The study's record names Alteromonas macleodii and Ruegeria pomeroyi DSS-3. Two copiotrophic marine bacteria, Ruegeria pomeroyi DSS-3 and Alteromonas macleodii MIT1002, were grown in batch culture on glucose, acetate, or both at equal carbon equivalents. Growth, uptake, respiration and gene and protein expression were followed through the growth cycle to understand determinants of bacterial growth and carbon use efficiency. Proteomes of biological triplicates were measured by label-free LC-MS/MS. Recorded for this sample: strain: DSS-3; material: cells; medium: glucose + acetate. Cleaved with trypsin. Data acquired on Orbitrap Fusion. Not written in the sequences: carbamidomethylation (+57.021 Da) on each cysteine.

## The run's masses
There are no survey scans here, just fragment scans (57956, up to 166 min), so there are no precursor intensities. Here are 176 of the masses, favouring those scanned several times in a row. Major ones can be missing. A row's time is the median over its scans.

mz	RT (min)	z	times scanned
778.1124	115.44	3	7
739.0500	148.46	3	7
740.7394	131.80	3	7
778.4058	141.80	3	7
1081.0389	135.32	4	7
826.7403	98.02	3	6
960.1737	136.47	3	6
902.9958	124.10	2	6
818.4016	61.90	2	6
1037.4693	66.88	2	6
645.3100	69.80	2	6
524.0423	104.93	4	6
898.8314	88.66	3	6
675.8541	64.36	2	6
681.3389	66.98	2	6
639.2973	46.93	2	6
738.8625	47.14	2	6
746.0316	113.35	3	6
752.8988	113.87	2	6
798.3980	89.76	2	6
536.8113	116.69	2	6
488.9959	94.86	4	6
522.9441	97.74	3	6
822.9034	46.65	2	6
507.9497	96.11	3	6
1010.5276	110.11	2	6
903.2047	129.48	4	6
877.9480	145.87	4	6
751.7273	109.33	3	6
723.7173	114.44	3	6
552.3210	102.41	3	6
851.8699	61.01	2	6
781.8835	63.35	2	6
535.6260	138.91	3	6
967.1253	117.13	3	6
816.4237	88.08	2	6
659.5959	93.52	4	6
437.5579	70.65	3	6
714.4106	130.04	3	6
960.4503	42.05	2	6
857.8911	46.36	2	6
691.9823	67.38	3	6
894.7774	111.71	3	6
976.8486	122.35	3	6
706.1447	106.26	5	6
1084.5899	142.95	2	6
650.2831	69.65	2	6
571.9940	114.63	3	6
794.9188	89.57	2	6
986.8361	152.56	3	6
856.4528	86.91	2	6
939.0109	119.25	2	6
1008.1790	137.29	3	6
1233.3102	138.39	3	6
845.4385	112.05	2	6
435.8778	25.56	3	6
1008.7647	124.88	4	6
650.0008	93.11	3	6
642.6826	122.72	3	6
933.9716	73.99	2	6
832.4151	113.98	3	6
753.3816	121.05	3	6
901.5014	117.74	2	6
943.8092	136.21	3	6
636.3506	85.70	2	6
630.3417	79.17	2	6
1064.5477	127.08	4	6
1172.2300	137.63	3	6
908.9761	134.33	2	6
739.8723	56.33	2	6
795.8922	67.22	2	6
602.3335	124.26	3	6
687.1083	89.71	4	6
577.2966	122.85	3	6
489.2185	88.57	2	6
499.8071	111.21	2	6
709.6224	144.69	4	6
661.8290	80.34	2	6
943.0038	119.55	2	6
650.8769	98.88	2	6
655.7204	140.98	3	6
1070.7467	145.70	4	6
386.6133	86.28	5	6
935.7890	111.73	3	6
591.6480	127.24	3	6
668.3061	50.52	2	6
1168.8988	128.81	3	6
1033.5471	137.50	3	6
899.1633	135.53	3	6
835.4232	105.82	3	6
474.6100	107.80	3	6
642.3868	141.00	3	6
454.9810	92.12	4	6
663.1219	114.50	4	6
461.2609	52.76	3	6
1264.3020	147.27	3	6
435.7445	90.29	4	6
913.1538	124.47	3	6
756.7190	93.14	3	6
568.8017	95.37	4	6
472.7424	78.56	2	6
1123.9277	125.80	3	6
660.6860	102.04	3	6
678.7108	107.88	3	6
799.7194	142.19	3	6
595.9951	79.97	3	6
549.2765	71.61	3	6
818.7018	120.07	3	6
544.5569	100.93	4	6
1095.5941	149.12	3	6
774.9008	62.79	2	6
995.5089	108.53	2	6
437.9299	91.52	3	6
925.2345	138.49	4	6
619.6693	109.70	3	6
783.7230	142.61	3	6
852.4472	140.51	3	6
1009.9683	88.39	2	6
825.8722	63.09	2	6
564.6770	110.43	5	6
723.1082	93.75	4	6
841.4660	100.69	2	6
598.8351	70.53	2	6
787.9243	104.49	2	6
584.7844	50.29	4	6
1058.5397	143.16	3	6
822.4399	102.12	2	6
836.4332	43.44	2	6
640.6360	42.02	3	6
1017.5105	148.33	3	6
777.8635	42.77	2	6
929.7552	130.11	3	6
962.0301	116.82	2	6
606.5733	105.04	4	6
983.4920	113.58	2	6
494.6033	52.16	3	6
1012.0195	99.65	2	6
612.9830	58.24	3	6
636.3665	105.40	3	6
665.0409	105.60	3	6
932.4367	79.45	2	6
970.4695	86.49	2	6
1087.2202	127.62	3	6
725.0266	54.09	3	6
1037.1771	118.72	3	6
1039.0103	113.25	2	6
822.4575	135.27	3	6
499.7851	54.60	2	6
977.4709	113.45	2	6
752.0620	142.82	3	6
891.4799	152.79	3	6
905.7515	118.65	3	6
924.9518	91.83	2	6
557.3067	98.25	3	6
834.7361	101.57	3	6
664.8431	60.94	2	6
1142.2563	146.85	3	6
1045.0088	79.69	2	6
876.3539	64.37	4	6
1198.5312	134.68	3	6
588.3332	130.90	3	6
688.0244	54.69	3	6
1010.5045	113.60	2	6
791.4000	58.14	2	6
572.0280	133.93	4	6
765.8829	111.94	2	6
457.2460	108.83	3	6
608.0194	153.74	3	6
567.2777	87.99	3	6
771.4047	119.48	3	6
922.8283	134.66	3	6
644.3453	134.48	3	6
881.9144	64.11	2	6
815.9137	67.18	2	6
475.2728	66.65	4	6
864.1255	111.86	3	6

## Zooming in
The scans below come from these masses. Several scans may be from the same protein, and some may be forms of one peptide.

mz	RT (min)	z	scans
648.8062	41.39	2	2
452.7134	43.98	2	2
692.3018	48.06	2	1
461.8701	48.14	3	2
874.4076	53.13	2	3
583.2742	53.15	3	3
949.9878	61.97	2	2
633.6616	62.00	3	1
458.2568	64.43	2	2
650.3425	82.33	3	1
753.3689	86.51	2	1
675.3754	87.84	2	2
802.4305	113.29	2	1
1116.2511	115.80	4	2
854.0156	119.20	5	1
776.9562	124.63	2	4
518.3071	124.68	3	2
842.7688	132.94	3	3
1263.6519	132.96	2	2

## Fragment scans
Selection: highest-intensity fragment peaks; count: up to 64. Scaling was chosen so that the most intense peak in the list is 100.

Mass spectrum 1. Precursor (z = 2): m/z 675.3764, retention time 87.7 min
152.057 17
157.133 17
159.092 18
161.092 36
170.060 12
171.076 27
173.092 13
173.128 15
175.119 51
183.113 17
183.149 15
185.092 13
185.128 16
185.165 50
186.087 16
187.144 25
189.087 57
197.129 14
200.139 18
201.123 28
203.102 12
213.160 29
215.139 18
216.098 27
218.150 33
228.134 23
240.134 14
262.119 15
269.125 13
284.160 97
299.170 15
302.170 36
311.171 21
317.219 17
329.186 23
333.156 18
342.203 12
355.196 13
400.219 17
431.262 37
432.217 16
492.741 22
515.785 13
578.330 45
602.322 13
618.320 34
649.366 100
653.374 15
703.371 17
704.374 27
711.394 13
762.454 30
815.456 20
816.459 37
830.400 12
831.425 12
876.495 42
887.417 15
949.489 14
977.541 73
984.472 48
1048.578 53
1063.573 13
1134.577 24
Peptide candidates:
1. TSLATNIAFNVAK (confidence 0.99)
Fragment assignments: 218.15 y2, 317.22 y3, 431.26 y4, 578.33 y5, 649.37 y6, 762.45 y7, 876.50 y8, 977.54 y9, 1048.58 y10, 189.09 b2, 302.17 b3, 200.14 y2-H2O, 201.12 y2-NH3, 515.79 y10-H2O++, 171.08 b2-H2O, 284.16 b3-H2O, 355.20 b4-H2O, 161.09 a2, 157.13 internal LA-CO, 173.09 internal AT, 185.13 internal LA, 216.10 internal TN, 262.12 internal FN, 299.17 internal NIA, 333.16 internal AFN, 400.22 internal LATN
Another precursor seems to contribute: LNGADLLIVEPGPDGEEKR [z=3] - 175.12 y1, 228.13 b2, 618.32 y5, 830.40 y7, 887.42 y8, 984.47 y9

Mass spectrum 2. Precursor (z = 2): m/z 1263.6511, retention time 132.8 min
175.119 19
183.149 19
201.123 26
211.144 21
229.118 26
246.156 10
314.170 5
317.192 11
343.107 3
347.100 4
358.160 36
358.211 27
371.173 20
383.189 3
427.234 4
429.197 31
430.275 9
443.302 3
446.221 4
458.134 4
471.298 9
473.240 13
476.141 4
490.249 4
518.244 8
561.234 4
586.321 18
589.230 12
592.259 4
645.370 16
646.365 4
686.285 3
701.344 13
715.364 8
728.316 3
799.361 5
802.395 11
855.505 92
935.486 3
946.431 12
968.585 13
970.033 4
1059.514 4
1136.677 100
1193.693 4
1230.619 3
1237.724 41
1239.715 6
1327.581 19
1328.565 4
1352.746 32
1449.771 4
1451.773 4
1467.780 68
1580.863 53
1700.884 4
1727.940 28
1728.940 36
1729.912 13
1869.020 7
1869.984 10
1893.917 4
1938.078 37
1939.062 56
Peptide candidates:
1. DLEACPLFIDDTPALPISQLAAR (confidence 0.99)
Fragment assignments: 175.12 y1, 246.16 y2, 317.19 y3, 430.28 y4, 645.37 y6, 855.51 y8, 968.59 y9, 1136.68 y11, 1237.72 y12, 1352.75 y13, 1467.78 y14, 1580.86 y15, 1727.94 y16, 1938.08 y18, 229.12 b2, 358.16 b3, 429.20 b4, 589.23 b5, 686.29 b6, 799.36 b7, 946.43 b8, 1059.51 b9, 1449.77 y14-H2O, 201.12 a2, 561.23 a5, 183.15 internal PL-CO, 211.14 internal PL, 314.17 internal LEA, 358.21 internal PLF, 371.17 internal CPL, 471.30 internal PLFI, 518.24 internal CPLF, 586.32 internal PLFID, 1728.94 y16 M+1

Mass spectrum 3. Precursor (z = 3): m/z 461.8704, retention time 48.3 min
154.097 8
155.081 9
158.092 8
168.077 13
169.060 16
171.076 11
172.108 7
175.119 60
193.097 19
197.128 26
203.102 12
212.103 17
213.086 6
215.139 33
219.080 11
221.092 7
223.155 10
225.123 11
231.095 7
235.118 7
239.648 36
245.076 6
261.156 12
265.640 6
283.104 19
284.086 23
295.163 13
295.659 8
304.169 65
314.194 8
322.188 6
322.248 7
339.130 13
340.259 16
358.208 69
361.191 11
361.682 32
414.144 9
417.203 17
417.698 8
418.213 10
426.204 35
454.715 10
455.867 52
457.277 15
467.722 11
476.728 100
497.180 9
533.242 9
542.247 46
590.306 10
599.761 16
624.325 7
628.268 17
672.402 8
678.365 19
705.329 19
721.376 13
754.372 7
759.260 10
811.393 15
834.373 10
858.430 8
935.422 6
Peptide candidates:
1. QGDMTEDEFRR (confidence 0.99)
Fragment assignments: 175.12 y1, 239.65 y3++, 304.17 y4++, 361.68 y5++, 426.20 y6++, 476.73 y7++, 542.25 y8++, 599.76 y9++, 628.27 y10++, 314.19 y2-NH3, 590.31 y4-NH3, 295.16 y4-H2O++, 295.66 y4-NH3++, 705.33 y5-NH3, 834.37 y6-NH3, 935.42 y7-NH3, 467.72 y7-H2O++, 533.24 y8-H2O++, 168.08 b2-H2O, 169.06 b2-NH3, 283.10 b3-H2O, 284.09 b3-NH3, 414.14 b4-H2O, 759.26 b7-H2O, 158.09 a2, 455.87 prec-H2O+++, 203.10 internal TE-CO, 213.09 internal TE-H2O, 231.10 internal TE, 245.08 internal ED

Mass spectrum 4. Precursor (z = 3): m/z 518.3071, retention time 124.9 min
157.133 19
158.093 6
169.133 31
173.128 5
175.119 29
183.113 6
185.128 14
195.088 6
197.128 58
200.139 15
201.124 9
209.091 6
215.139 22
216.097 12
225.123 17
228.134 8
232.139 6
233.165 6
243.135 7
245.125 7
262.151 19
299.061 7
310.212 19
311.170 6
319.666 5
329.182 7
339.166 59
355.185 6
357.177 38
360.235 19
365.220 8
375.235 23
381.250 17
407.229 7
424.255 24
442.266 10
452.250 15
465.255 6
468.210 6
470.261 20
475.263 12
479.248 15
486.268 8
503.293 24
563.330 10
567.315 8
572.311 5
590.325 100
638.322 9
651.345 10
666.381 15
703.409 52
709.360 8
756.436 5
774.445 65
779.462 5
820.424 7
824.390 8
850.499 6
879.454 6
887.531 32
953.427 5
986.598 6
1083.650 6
Peptide candidates:
1. ELNIPVIALSQLSR (confidence 0.99)
Fragment assignments: 175.12 y1, 262.15 y2, 375.24 y3, 503.29 y4, 590.33 y5, 703.41 y6, 774.45 y7, 887.53 y8, 986.60 y9, 1083.65 y10, 243.14 b2, 357.18 b3, 470.26 b4, 567.32 b5, 666.38 b6, 779.46 b7, 850.50 b8, 158.09 y1-NH3, 245.13 y2-NH3, 486.27 y4-NH3, 572.31 y5-H2O, 756.44 y7-H2O, 225.12 b2-H2O, 339.17 b3-H2O, 452.25 b4-H2O, 215.14 a2, 329.18 a3, 442.27 a4, 157.13 internal IA-CO, 169.13 internal PV-CO, 173.13 internal LS-CO, 183.11 internal LS-H2O, 185.13 internal IA, 197.13 internal PV, 200.14 internal LN-CO, 201.12 internal LS, 216.10 internal SQ, 228.13 internal LN, 310.21 internal IPV, 381.25 internal PVIA, 424.26 internal NIPV
Another precursor seems to contribute: IGHGQVIDHMFLDGLEDAYDKGR [z=5] - 232.14 y2, 360.24 y3, 475.26 y4, 638.32 y5, 709.36 y6, 824.39 y7, 953.43 y8

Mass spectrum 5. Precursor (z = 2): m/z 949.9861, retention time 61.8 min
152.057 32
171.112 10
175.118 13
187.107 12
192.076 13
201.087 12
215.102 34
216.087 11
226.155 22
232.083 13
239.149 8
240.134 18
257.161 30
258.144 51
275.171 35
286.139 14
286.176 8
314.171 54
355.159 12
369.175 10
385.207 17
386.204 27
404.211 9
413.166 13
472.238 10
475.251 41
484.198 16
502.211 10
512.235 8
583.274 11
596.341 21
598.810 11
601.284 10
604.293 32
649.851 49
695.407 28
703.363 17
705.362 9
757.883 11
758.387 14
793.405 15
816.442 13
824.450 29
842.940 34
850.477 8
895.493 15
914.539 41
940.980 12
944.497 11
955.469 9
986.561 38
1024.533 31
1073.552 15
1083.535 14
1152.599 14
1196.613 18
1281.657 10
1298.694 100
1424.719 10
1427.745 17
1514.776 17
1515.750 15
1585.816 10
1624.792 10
Peptide candidates:
1. VDVASEPKEQIVEAEQK (confidence 0.99)
Fragment assignments: 275.17 y2, 404.21 y3, 475.25 y4, 604.29 y5, 703.36 y6, 816.44 y7, 944.50 y8, 1073.55 y9, 1298.69 y11, 649.85 y11++, 1427.75 y12, 1514.78 y13, 757.88 y13++, 1585.82 y14, 793.41 y14++, 842.94 y15++, 215.10 b2, 314.17 b3, 385.21 b4, 472.24 b5, 601.28 b6, 955.47 b9, 1083.54 b10, 1196.61 b11, 598.81 b11++, 1424.72 b13, 1624.79 b15, 257.16 y2-H2O, 258.14 y2-NH3, 386.20 y3-H2O, 1281.66 y11-NH3, 705.36 y12-H2O++, 583.27 b6-H2O, 187.11 a2, 286.18 a3, 940.98 prec-H2O++, 171.11 internal VA, 201.09 internal EA, 226.16 internal PK, 286.14 internal DVA, 596.34 internal PKEQI, 695.41 internal PKEQIV, 758.39 y13++ M+1

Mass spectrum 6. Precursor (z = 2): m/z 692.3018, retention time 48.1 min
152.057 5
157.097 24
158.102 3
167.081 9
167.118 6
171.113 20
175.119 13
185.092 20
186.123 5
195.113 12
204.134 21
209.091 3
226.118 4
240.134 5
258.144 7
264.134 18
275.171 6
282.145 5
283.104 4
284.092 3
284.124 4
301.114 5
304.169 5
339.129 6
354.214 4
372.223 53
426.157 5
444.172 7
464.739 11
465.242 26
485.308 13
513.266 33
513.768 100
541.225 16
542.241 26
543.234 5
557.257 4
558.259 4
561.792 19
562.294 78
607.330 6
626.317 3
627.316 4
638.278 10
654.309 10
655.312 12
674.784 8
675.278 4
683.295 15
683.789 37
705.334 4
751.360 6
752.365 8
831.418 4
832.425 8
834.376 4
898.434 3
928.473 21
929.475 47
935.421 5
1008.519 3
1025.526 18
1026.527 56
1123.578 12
Peptide candidates:
1. QGDMTEDEFRR (confidence 0.90)
Fragment assignments: 175.12 y1, 607.33 y4, 542.24 y8++, 301.11 b3, 705.33 y5-NH3, 834.38 y6-NH3, 935.42 y7-NH3, 283.10 b3-H2O, 284.09 b3-NH3, 683.30 prec-H2O++, 683.79 prec-NH3++

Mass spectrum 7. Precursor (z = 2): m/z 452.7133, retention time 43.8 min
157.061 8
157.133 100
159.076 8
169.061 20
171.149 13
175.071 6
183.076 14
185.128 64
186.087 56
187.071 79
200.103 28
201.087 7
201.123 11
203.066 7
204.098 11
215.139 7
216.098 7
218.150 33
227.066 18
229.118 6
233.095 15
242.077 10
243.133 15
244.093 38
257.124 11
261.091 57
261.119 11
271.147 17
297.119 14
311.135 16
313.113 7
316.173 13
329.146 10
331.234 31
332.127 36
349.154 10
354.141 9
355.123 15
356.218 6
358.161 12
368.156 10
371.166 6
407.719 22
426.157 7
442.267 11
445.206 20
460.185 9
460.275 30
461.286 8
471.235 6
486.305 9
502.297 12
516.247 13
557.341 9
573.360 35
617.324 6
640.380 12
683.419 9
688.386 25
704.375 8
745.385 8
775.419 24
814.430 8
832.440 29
Peptide candidates:
1. ALMEAQGQG (confidence 0.99)
Fragment assignments: 204.10 y2, 261.12 y3, 185.13 b2, 516.25 b5, 186.09 y2-H2O, 187.07 y2-NH3, 244.09 y3-NH3, 371.17 y4-H2O, 157.13 a2, 257.12 internal AQG, 311.14 internal EAQ-H2O, 329.15 internal EAQ, 332.13 internal MEA, 460.19 internal MEAQ
Another precursor seems to contribute: AGSDIELAK [z=2] - 216.10 b3, 218.15 y2, 331.23 y3, 460.28 y4, 573.36 y5, 688.39 y6, 775.42 y7, 832.44 y8

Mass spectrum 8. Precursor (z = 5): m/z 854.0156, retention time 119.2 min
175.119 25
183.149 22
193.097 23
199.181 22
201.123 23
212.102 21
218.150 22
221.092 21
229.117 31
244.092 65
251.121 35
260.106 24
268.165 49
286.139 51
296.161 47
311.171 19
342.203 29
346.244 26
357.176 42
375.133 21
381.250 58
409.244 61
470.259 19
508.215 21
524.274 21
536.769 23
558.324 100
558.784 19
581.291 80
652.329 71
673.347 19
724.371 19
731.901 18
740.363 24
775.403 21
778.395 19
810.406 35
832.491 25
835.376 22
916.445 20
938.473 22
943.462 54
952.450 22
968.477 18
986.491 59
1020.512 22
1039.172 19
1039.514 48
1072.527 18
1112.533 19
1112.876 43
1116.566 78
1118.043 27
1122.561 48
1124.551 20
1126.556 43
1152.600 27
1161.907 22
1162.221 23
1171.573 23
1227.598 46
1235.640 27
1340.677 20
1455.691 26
Peptide candidates: not identified

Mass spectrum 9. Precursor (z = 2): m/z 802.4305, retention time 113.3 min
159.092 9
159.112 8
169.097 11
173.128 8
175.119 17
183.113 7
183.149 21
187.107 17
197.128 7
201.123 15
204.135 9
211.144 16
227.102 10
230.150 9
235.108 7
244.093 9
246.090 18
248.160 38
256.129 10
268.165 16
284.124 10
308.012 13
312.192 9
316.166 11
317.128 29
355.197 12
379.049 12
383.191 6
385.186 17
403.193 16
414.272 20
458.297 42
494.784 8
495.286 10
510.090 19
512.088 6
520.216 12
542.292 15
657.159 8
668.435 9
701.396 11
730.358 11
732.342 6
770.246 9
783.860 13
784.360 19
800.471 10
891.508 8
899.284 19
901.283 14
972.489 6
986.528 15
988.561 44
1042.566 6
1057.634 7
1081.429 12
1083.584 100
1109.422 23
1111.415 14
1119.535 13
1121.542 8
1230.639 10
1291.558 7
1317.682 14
Peptide candidates:
1. VSVSFPGEVAQVLRD selected as M+1 (confidence 0.99)
Fragment assignments: 701.40 y6, 800.47 y7, 986.53 y9, 1083.58 y10, 542.29 y10++, 1230.64 y11, 1317.68 y12, 187.11 b2, 169.10 b2-H2O, 268.17 b3-H2O, 355.20 b4-H2O, 159.11 a2, 284.12 internal PGE, 383.19 internal PGEV

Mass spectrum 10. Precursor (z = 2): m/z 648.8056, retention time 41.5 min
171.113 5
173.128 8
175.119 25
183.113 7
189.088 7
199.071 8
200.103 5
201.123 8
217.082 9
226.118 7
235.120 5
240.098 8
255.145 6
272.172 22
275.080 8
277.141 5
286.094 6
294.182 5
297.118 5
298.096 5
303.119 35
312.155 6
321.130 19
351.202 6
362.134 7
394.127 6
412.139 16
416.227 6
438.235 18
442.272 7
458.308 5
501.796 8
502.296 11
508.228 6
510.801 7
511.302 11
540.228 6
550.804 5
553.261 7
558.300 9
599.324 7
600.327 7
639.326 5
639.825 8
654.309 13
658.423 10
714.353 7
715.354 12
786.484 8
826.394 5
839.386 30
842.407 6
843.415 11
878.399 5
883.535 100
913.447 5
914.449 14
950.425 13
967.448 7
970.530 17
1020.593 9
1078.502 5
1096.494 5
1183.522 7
Peptide candidates:
1. LSEQGQTDSGFK (confidence 0.99)
Fragment assignments: 294.18 y2, 351.20 y3, 438.24 y4, 553.26 y5, 654.31 y6, 839.39 y8, 967.45 y9, 1096.49 y10, 1183.52 y11, 201.12 b2, 950.43 y9-NH3, 183.11 b2-H2O, 312.16 b3-H2O, 173.13 a2

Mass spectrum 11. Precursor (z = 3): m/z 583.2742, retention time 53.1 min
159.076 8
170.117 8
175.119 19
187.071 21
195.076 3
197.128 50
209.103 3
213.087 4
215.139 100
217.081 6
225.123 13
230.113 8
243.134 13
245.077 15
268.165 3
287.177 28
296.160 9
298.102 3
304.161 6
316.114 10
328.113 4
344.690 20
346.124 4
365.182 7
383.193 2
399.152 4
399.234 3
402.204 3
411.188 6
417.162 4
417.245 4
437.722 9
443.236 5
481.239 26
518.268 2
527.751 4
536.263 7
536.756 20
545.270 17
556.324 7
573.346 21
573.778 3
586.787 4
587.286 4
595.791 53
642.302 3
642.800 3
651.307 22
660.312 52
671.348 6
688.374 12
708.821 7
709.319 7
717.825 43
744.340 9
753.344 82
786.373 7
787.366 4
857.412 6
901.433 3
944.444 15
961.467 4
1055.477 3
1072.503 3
Peptide candidates:
1. EIADETQSADDLRER (confidence 0.99)
Fragment assignments: 175.12 y1, 304.16 y2, 573.35 y4, 287.18 y4++, 688.37 y5, 344.69 y5++, 402.20 y6++, 437.72 y7++, 961.47 y8, 481.24 y8++, 545.27 y9++, 595.79 y10++, 660.31 y11++, 717.83 y12++, 753.34 y13++, 243.13 b2, 443.24 y3-NH3, 556.32 y4-NH3, 671.35 y5-NH3, 786.37 y6-NH3, 857.41 y7-NH3, 944.44 y8-NH3, 1072.50 y9-NH3, 536.26 y9-H2O++, 536.76 y9-NH3++, 586.79 y10-H2O++, 651.31 y11-H2O++, 708.82 y12-H2O++, 709.32 y12-NH3++, 744.34 y13-H2O++, 225.12 b2-H2O, 296.16 b3-H2O, 411.19 b4-H2O, 215.14 a2, 159.08 internal SA, 187.07 internal AD, 217.08 internal DE-CO, 230.11 internal TQ, 245.08 internal DE, 298.10 internal ADE-H2O, 316.11 internal ADE, 328.11 internal DET-H2O, 346.12 internal DET, 399.23 internal LRE, 417.16 internal ADET, 587.29 y10-H2O++ M+1

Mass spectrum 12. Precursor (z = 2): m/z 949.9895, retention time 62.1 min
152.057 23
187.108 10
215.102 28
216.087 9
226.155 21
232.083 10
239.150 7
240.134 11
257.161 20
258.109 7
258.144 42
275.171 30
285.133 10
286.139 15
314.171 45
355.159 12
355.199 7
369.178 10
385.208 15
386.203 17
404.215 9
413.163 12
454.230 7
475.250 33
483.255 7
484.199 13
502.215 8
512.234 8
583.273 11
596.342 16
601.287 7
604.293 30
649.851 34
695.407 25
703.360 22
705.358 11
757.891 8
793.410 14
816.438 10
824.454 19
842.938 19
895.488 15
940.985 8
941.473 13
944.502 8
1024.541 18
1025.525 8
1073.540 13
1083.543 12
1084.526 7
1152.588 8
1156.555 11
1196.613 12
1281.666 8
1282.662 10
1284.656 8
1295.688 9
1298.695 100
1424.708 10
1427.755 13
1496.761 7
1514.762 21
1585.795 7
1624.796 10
The same precursor as scan 5 and at about the same time. The peaks in common include scan 5's y11, y11++, y12, y13, y13++, y14, y14++ and y15++.
Peptide candidates:
1. VDVASEPKEQIVEAEQK (confidence 0.99)
Fragment assignments: 275.17 y2, 404.22 y3, 475.25 y4, 604.29 y5, 703.36 y6, 816.44 y7, 944.50 y8, 1073.54 y9, 1298.70 y11, 649.85 y11++, 1427.76 y12, 1514.76 y13, 757.89 y13++, 1585.80 y14, 793.41 y14++, 842.94 y15++, 215.10 b2, 314.17 b3, 385.21 b4, 601.29 b6, 1083.54 b10, 1196.61 b11, 1295.69 b12, 1424.71 b13, 1624.80 b15, 257.16 y2-H2O, 258.14 y2-NH3, 386.20 y3-H2O, 1281.67 y11-NH3, 705.36 y12-H2O++, 1496.76 y13-H2O, 454.23 b5-H2O, 583.27 b6-H2O, 187.11 a2, 940.99 prec-H2O++, 941.47 prec-NH3++, 226.16 internal PK, 258.11 internal EQ, 286.14 internal DVA, 355.20 internal EPK, 483.26 internal PKEQ, 596.34 internal PKEQI, 695.41 internal PKEQIV, 1282.66 y11-NH3 M+1

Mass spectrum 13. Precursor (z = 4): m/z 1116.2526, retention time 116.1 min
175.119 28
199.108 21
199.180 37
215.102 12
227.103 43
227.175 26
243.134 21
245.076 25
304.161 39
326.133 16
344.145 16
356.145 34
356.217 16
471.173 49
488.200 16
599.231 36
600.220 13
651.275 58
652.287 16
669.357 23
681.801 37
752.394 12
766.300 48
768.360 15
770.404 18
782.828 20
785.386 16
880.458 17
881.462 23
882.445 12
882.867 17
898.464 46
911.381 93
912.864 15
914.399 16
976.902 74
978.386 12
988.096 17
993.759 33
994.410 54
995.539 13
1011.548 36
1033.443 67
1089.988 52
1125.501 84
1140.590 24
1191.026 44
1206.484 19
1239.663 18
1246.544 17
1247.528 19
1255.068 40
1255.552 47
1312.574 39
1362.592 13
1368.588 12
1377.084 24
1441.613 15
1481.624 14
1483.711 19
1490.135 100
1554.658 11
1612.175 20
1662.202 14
Peptide candidates:
1. LIEANQTQIEVDEPEEDQMALLMGAESDRPVEDDMSEER (confidence 0.99)
Fragment assignments: 175.12 y1, 304.16 y2, 651.28 y5, 766.30 y6, 1206.48 y10, 1362.59 y11, 681.80 y11++, 782.83 y13++, 882.87 y15++, 911.38 y16++, 976.90 y17++, 1033.44 y18++, 1089.99 y19++, 1125.50 y20++, 1191.03 y21++, 1312.57 y23++, 1377.08 y24++, 1441.61 y25++, 1490.14 y26++, 993.76 y26+++, 1554.66 y27++, 1612.18 y28++, 227.18 b2, 356.22 b3, 669.36 b6, 770.40 b7, 898.46 b8, 1011.55 b9, 1140.59 b10, 1239.66 b11, 1483.71 b13, 1246.54 y22-NH3++, 1368.59 y24-NH3++, 1481.62 y26-NH3++, 752.39 b7-H2O, 880.46 b8-H2O, 199.18 a2, 199.11 internal EP-CO, 215.10 internal VD, 227.10 internal EP, 243.13 internal IE, 245.08 internal DE, 326.13 internal EVD-H2O, 344.15 internal EVD, 356.15 internal EPE, 471.17 internal DEPE, 599.23 internal PEEDQ

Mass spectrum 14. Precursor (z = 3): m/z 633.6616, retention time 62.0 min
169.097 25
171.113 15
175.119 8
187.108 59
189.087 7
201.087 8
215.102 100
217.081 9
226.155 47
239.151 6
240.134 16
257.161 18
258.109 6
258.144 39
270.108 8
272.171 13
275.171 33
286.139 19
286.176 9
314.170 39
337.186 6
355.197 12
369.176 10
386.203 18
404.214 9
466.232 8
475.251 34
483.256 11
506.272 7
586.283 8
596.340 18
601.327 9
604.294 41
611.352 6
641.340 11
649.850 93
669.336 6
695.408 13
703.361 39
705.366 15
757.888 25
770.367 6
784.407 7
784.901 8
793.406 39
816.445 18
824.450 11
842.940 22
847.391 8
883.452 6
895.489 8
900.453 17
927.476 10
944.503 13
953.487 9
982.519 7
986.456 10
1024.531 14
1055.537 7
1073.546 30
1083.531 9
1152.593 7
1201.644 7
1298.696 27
The same neutral mass as scan 12, at another charge and at about the same time. Shared peaks include that scan's y7, y8, y9, y11, y11++, y13++, y14++ and y15++.
Peptide candidates:
1. VDVASEPKEQIVEAEQK (confidence 0.99)
Fragment assignments: 275.17 y2, 404.21 y3, 475.25 y4, 604.29 y5, 703.36 y6, 816.45 y7, 944.50 y8, 1073.55 y9, 1201.64 y10, 601.33 y10++, 1298.70 y11, 649.85 y11++, 757.89 y13++, 793.41 y14++, 842.94 y15++, 900.45 y16++, 215.10 b2, 314.17 b3, 1083.53 b10, 257.16 y2-H2O, 258.14 y2-NH3, 386.20 y3-H2O, 586.28 y5-H2O, 927.48 y8-NH3, 1055.54 y9-H2O, 641.34 y11-NH3++, 705.37 y12-H2O++, 784.41 y14-H2O++, 784.90 y14-NH3++, 187.11 a2, 286.18 a3, 171.11 internal VA, 189.09 internal SE-CO, 201.09 internal EA, 217.08 internal SE, 226.16 internal PK, 258.11 internal EQ, 286.14 internal DVA, 337.19 internal EPK-H2O, 355.20 internal EPK, 483.26 internal PKEQ, 596.34 internal PKEQI, 695.41 internal PKEQIV

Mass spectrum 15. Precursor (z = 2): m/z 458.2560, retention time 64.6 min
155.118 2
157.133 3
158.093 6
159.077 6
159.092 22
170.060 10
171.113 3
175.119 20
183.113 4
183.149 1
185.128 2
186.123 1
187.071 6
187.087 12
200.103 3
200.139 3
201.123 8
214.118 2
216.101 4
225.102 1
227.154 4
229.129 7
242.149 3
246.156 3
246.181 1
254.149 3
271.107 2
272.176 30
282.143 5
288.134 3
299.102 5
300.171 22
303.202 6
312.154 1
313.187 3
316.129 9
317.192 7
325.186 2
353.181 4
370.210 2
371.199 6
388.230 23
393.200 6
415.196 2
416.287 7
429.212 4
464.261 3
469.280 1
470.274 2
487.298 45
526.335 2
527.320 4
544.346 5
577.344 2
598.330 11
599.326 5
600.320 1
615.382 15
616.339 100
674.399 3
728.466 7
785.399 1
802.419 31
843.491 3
Peptide candidates:
1. IWEVAAAR (confidence 0.99)
Fragment assignments: 175.12 y1, 246.16 y2, 317.19 y3, 388.23 y4, 487.30 y5, 616.34 y6, 802.42 y7, 300.17 b2, 429.21 b3, 158.09 y1-NH3, 229.13 y2-NH3, 371.20 y4-NH3, 470.27 y5-NH3, 598.33 y6-H2O, 785.40 y7-NH3, 393.20 y7-NH3++, 272.18 a2, 171.11 internal VA, 214.12 internal AAA, 242.15 internal VAA, 288.13 internal WE-CO, 313.19 internal VAAA, 316.13 internal WE, 415.20 internal WEV, 159.09 imm W
Another precursor seems to contribute: ADLAQLGVK [z=2] - 187.07 b2, 246.18 y2, 303.20 y3, 416.29 y4, 544.35 y5, 615.38 y6, 728.47 y7, 843.49 y8

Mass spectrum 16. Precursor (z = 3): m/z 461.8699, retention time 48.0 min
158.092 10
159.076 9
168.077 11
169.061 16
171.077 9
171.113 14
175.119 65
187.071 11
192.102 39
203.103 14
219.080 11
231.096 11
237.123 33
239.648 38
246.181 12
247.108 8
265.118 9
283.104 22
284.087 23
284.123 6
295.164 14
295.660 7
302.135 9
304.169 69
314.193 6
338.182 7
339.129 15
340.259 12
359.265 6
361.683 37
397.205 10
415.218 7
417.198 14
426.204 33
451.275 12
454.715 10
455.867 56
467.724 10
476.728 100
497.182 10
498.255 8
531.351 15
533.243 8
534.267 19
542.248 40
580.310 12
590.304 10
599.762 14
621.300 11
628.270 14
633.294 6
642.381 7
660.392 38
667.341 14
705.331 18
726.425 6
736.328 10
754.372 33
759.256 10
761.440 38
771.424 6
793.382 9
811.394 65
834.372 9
Same precursor as scan 3 and at about the same time. Recurring here: that scan's y3++, y4++, y5++, y6++, y7++, y8++, y9++ and y10++.
Peptide candidates:
1. QGDMTEDEFRR (confidence 0.99)
Fragment assignments: 175.12 y1, 239.65 y3++, 304.17 y4++, 361.68 y5++, 426.20 y6++, 476.73 y7++, 542.25 y8++, 599.76 y9++, 628.27 y10++, 314.19 y2-NH3, 590.30 y4-NH3, 295.16 y4-H2O++, 705.33 y5-NH3, 834.37 y6-NH3, 417.20 y6-H2O++, 467.72 y7-H2O++, 533.24 y8-H2O++, 168.08 b2-H2O, 169.06 b2-NH3, 283.10 b3-H2O, 284.09 b3-NH3, 759.26 b7-H2O, 158.09 a2, 455.87 prec-H2O+++, 203.10 internal TE-CO, 231.10 internal TE
Another precursor seems to contribute: YTEATLVK [z=2] - 246.18 y2, 265.12 b2, 359.27 y3, 531.35 y5, 660.39 y6, 761.44 y7

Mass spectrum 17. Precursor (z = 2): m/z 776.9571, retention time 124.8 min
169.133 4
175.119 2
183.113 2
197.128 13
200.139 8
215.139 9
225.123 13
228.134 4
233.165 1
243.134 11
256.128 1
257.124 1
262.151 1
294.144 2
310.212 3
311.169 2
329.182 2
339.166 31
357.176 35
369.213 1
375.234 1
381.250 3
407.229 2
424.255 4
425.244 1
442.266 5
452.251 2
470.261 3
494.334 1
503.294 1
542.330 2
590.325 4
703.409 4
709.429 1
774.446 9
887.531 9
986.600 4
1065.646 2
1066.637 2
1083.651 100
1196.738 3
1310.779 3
Same neutral mass as scan 4, in a different charge state and at about the same time. The peaks in common include scan 4's y3, y4, y5, y6, y7, y8, y9 and y10.
Peptide candidates:
1. ELNIPVIALSQLSR (confidence 0.99)
Fragment assignments: 175.12 y1, 262.15 y2, 375.23 y3, 503.29 y4, 590.33 y5, 703.41 y6, 774.45 y7, 887.53 y8, 986.60 y9, 1083.65 y10, 542.33 y10++, 1196.74 y11, 1310.78 y12, 243.13 b2, 357.18 b3, 470.26 b4, 1065.65 y10-H2O, 225.12 b2-H2O, 339.17 b3-H2O, 452.25 b4-H2O, 215.14 a2, 329.18 a3, 442.27 a4, 169.13 internal PV-CO, 197.13 internal PV, 200.14 internal LN-CO, 228.13 internal LN, 310.21 internal IPV, 381.25 internal PVIA, 424.26 internal NIPV, 494.33 internal PVIAL

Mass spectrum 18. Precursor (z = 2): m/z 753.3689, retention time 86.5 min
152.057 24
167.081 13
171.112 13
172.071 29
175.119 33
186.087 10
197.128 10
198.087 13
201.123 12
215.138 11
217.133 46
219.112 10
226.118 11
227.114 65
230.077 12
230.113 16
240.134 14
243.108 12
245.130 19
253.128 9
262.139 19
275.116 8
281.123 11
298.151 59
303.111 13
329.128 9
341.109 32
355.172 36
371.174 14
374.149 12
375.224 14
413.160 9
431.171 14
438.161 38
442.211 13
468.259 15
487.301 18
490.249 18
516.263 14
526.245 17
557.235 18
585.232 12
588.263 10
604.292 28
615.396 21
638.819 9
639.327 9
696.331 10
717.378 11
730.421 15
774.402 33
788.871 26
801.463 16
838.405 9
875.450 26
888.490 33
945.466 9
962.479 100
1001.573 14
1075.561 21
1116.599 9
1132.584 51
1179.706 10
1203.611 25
Peptide candidates:
1. GGGMAGISTGLNDLDK (confidence 0.99)
Fragment assignments: 262.14 y2, 375.22 y3, 490.25 y4, 604.29 y5, 717.38 y6, 774.40 y7, 875.45 y8, 962.48 y9, 1075.56 y10, 1132.58 y11, 1203.61 y12, 172.07 b3, 303.11 b4, 374.15 b5, 431.17 b6, 413.16 b6-H2O, 526.25 b7-H2O, 275.12 a4

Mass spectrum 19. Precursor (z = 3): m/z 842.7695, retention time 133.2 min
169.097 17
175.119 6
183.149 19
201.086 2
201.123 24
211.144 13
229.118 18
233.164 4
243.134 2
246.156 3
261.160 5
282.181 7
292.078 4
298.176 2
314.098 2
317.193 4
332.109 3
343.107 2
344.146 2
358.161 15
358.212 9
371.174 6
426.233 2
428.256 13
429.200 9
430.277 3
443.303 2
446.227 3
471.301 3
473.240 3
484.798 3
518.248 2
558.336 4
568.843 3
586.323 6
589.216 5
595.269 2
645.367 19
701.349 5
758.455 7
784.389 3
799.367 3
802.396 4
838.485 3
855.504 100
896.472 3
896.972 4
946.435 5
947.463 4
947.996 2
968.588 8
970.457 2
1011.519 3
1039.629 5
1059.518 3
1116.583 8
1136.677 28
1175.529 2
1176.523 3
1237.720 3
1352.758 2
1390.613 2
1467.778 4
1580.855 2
Same neutral mass as scan 2, in a different charge state and at about the same time. The peaks in common include that scan's y6, y8, y9, y11, y12, y13, y14 and y15.
Peptide candidates:
1. DLEACPLFIDDTPALPISQLAAR (confidence 0.99)
Fragment assignments: 175.12 y1, 246.16 y2, 317.19 y3, 430.28 y4, 558.34 y5, 645.37 y6, 758.46 y7, 855.50 y8, 428.26 y8++, 968.59 y9, 484.80 y9++, 1039.63 y10, 1136.68 y11, 568.84 y11++, 1237.72 y12, 1352.76 y13, 1467.78 y14, 1580.86 y15, 229.12 b2, 358.16 b3, 429.20 b4, 799.37 b7, 946.44 b8, 1059.52 b9, 1390.61 b12, 838.49 y8-NH3, 201.12 a2, 169.10 internal PA, 183.15 internal PL-CO, 201.09 internal EA, 211.14 internal PL, 233.16 internal LF-CO, 243.13 internal LE, 261.16 internal LF, 282.18 internal PAL, 298.18 internal PIS, 314.10 internal DDT-H2O, 332.11 internal DDT, 344.15 internal IDD, 358.21 internal PLF, 371.17 internal CPL, 426.23 internal PISQ, 586.32 internal PLFID, 701.35 internal PLFIDD

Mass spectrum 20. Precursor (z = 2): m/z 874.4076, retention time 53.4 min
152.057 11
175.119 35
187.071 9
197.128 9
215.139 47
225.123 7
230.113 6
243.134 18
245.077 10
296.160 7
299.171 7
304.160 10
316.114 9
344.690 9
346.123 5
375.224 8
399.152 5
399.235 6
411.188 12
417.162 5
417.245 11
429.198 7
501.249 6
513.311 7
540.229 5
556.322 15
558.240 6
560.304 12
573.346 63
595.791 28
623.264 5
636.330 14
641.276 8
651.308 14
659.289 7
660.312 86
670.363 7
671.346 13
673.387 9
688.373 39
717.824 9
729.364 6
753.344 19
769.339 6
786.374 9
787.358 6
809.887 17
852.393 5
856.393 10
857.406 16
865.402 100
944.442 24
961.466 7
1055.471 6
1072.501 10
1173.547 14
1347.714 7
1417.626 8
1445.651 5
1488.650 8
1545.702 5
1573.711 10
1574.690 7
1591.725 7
Same neutral mass as scan 11, in a different charge state and at about the same time. The peaks in common include scan 11's y2, y4, y5, y8, y10++, y11++, y12++ and y13++.
Peptide candidates:
1. EIADETQSADDLRER (confidence 0.98)
Fragment assignments: 175.12 y1, 304.16 y2, 573.35 y4, 688.37 y5, 961.47 y8, 595.79 y10++, 660.31 y11++, 717.82 y12++, 753.34 y13++, 809.89 y14++, 243.13 b2, 429.20 b4, 558.24 b5, 659.29 b6, 556.32 y4-NH3, 670.36 y5-H2O, 671.35 y5-NH3, 786.37 y6-NH3, 857.41 y7-NH3, 944.44 y8-NH3, 1072.50 y9-NH3, 1173.55 y10-NH3, 651.31 y11-H2O++, 1417.63 y12-NH3, 1488.65 y13-NH3, 225.12 b2-H2O, 296.16 b3-H2O, 411.19 b4-H2O, 540.23 b5-H2O, 641.28 b6-H2O, 769.34 b7-H2O, 215.14 a2, 865.40 prec-H2O++, 187.07 internal AD, 230.11 internal TQ, 245.08 internal DE, 316.11 internal ADE, 346.12 internal DET, 399.24 internal LRE, 417.16 internal ADET

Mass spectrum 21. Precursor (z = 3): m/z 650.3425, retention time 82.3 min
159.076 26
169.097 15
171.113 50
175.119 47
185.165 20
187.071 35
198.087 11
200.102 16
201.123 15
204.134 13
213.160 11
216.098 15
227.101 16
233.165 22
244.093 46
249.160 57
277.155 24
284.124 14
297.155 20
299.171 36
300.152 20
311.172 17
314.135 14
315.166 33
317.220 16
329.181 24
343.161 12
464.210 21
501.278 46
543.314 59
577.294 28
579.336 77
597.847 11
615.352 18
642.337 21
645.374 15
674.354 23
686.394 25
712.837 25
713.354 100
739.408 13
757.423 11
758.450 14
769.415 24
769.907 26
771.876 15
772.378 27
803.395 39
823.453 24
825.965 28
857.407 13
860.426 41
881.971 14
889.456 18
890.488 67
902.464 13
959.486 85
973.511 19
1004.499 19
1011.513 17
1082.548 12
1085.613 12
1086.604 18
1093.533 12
Peptide candidates:
1. VAQIIGPEHFYDPVHAR (confidence 0.90)
Fragment assignments: 175.12 y1, 579.34 y5, 1004.50 y8, 712.84 y12++, 171.11 b2, 299.17 b3
Another precursor seems to contribute: GEGVGVEMPELGK [z=2] - 187.07 b2, 204.13 y2, 244.09 b3, 317.22 y3, 343.16 b4, 543.31 y5, 674.35 y6, 803.40 y7, 902.46 y8, 959.49 y9

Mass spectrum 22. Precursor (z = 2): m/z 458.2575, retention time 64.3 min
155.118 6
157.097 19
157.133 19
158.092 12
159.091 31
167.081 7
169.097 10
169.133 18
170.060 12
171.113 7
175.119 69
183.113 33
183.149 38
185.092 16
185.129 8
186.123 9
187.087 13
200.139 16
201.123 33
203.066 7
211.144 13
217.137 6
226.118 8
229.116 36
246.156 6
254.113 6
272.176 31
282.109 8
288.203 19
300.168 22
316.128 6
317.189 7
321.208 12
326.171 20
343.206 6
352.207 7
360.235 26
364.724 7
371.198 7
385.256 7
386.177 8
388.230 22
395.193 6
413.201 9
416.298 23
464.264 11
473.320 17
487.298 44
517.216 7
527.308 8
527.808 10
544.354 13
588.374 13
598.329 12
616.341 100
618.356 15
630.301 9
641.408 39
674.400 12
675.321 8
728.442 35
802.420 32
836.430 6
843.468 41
The same precursor as scan 15 and at about the same time. The peaks in common include that scan's b2, y1, y2, y3, y4, y5, y6 and y7.
Peptide candidates:
1. IWEVAAAR (confidence 0.99)
Fragment assignments: 175.12 y1, 246.16 y2, 317.19 y3, 388.23 y4, 487.30 y5, 616.34 y6, 802.42 y7, 300.17 b2, 158.09 y1-NH3, 598.33 y6-H2O, 272.18 a2, 159.09 imm W

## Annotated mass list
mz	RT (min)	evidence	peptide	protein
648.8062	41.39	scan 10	LSEQGQTDSGFK	dnaB
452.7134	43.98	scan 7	ALMEAQGQG	rpoZ
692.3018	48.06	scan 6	QGDMTEDEFRR	dnaB
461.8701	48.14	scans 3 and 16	QGDMTEDEFRR	dnaB
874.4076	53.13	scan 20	EIADETQSADDLRER	rpoZ
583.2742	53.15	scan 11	EIADETQSADDLRER	rpoZ
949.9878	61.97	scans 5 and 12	VDVASEPKEQIVEAEQK	dnaB
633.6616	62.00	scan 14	VDVASEPKEQIVEAEQK	dnaB
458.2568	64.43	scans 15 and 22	IWEVAAAR	dnaB
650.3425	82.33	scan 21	VAQIIGPEHFYDPVHAR	dnaB
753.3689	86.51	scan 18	GGGMAGISTGLNDLDK	dnaB
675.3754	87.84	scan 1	TSLATNIAFNVAK	dnaB
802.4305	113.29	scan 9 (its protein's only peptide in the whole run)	VSVSFPGEVAQVLRD selected as M+1	potA (rests on one peptide)
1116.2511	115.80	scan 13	LIEANQTQIEVDEPEEDQMALLMGAESDRPVEDDMSEER	rpoZ
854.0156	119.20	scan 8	unknown	-
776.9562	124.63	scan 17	ELNIPVIALSQLSR	dnaB
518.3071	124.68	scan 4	ELNIPVIALSQLSR	dnaB
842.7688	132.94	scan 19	DLEACPLFIDDTPALPISQLAAR	dnaB
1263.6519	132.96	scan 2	DLEACPLFIDDTPALPISQLAAR	dnaB

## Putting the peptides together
- Scans 1, 2, 3, 4, 5, 6, 10, 12, 14, 15, 16, 17, 18, 19, 21 and 22: 9 peptides of Replicative DNA helicase (dnaB, Q5LQ41). These scans cover residues 44-68, 142-158, 162-173, 193-208, 230-242, 292-302, 309-331 and 376-389 of its 496 residues.
- Scans 7, 11, 13 and 20: 3 peptides of DNA-directed RNA polymerase subunit omega (rpoZ, Q5LNK0). These scans cover residues 52-105 and 109-117 of its 117 residues.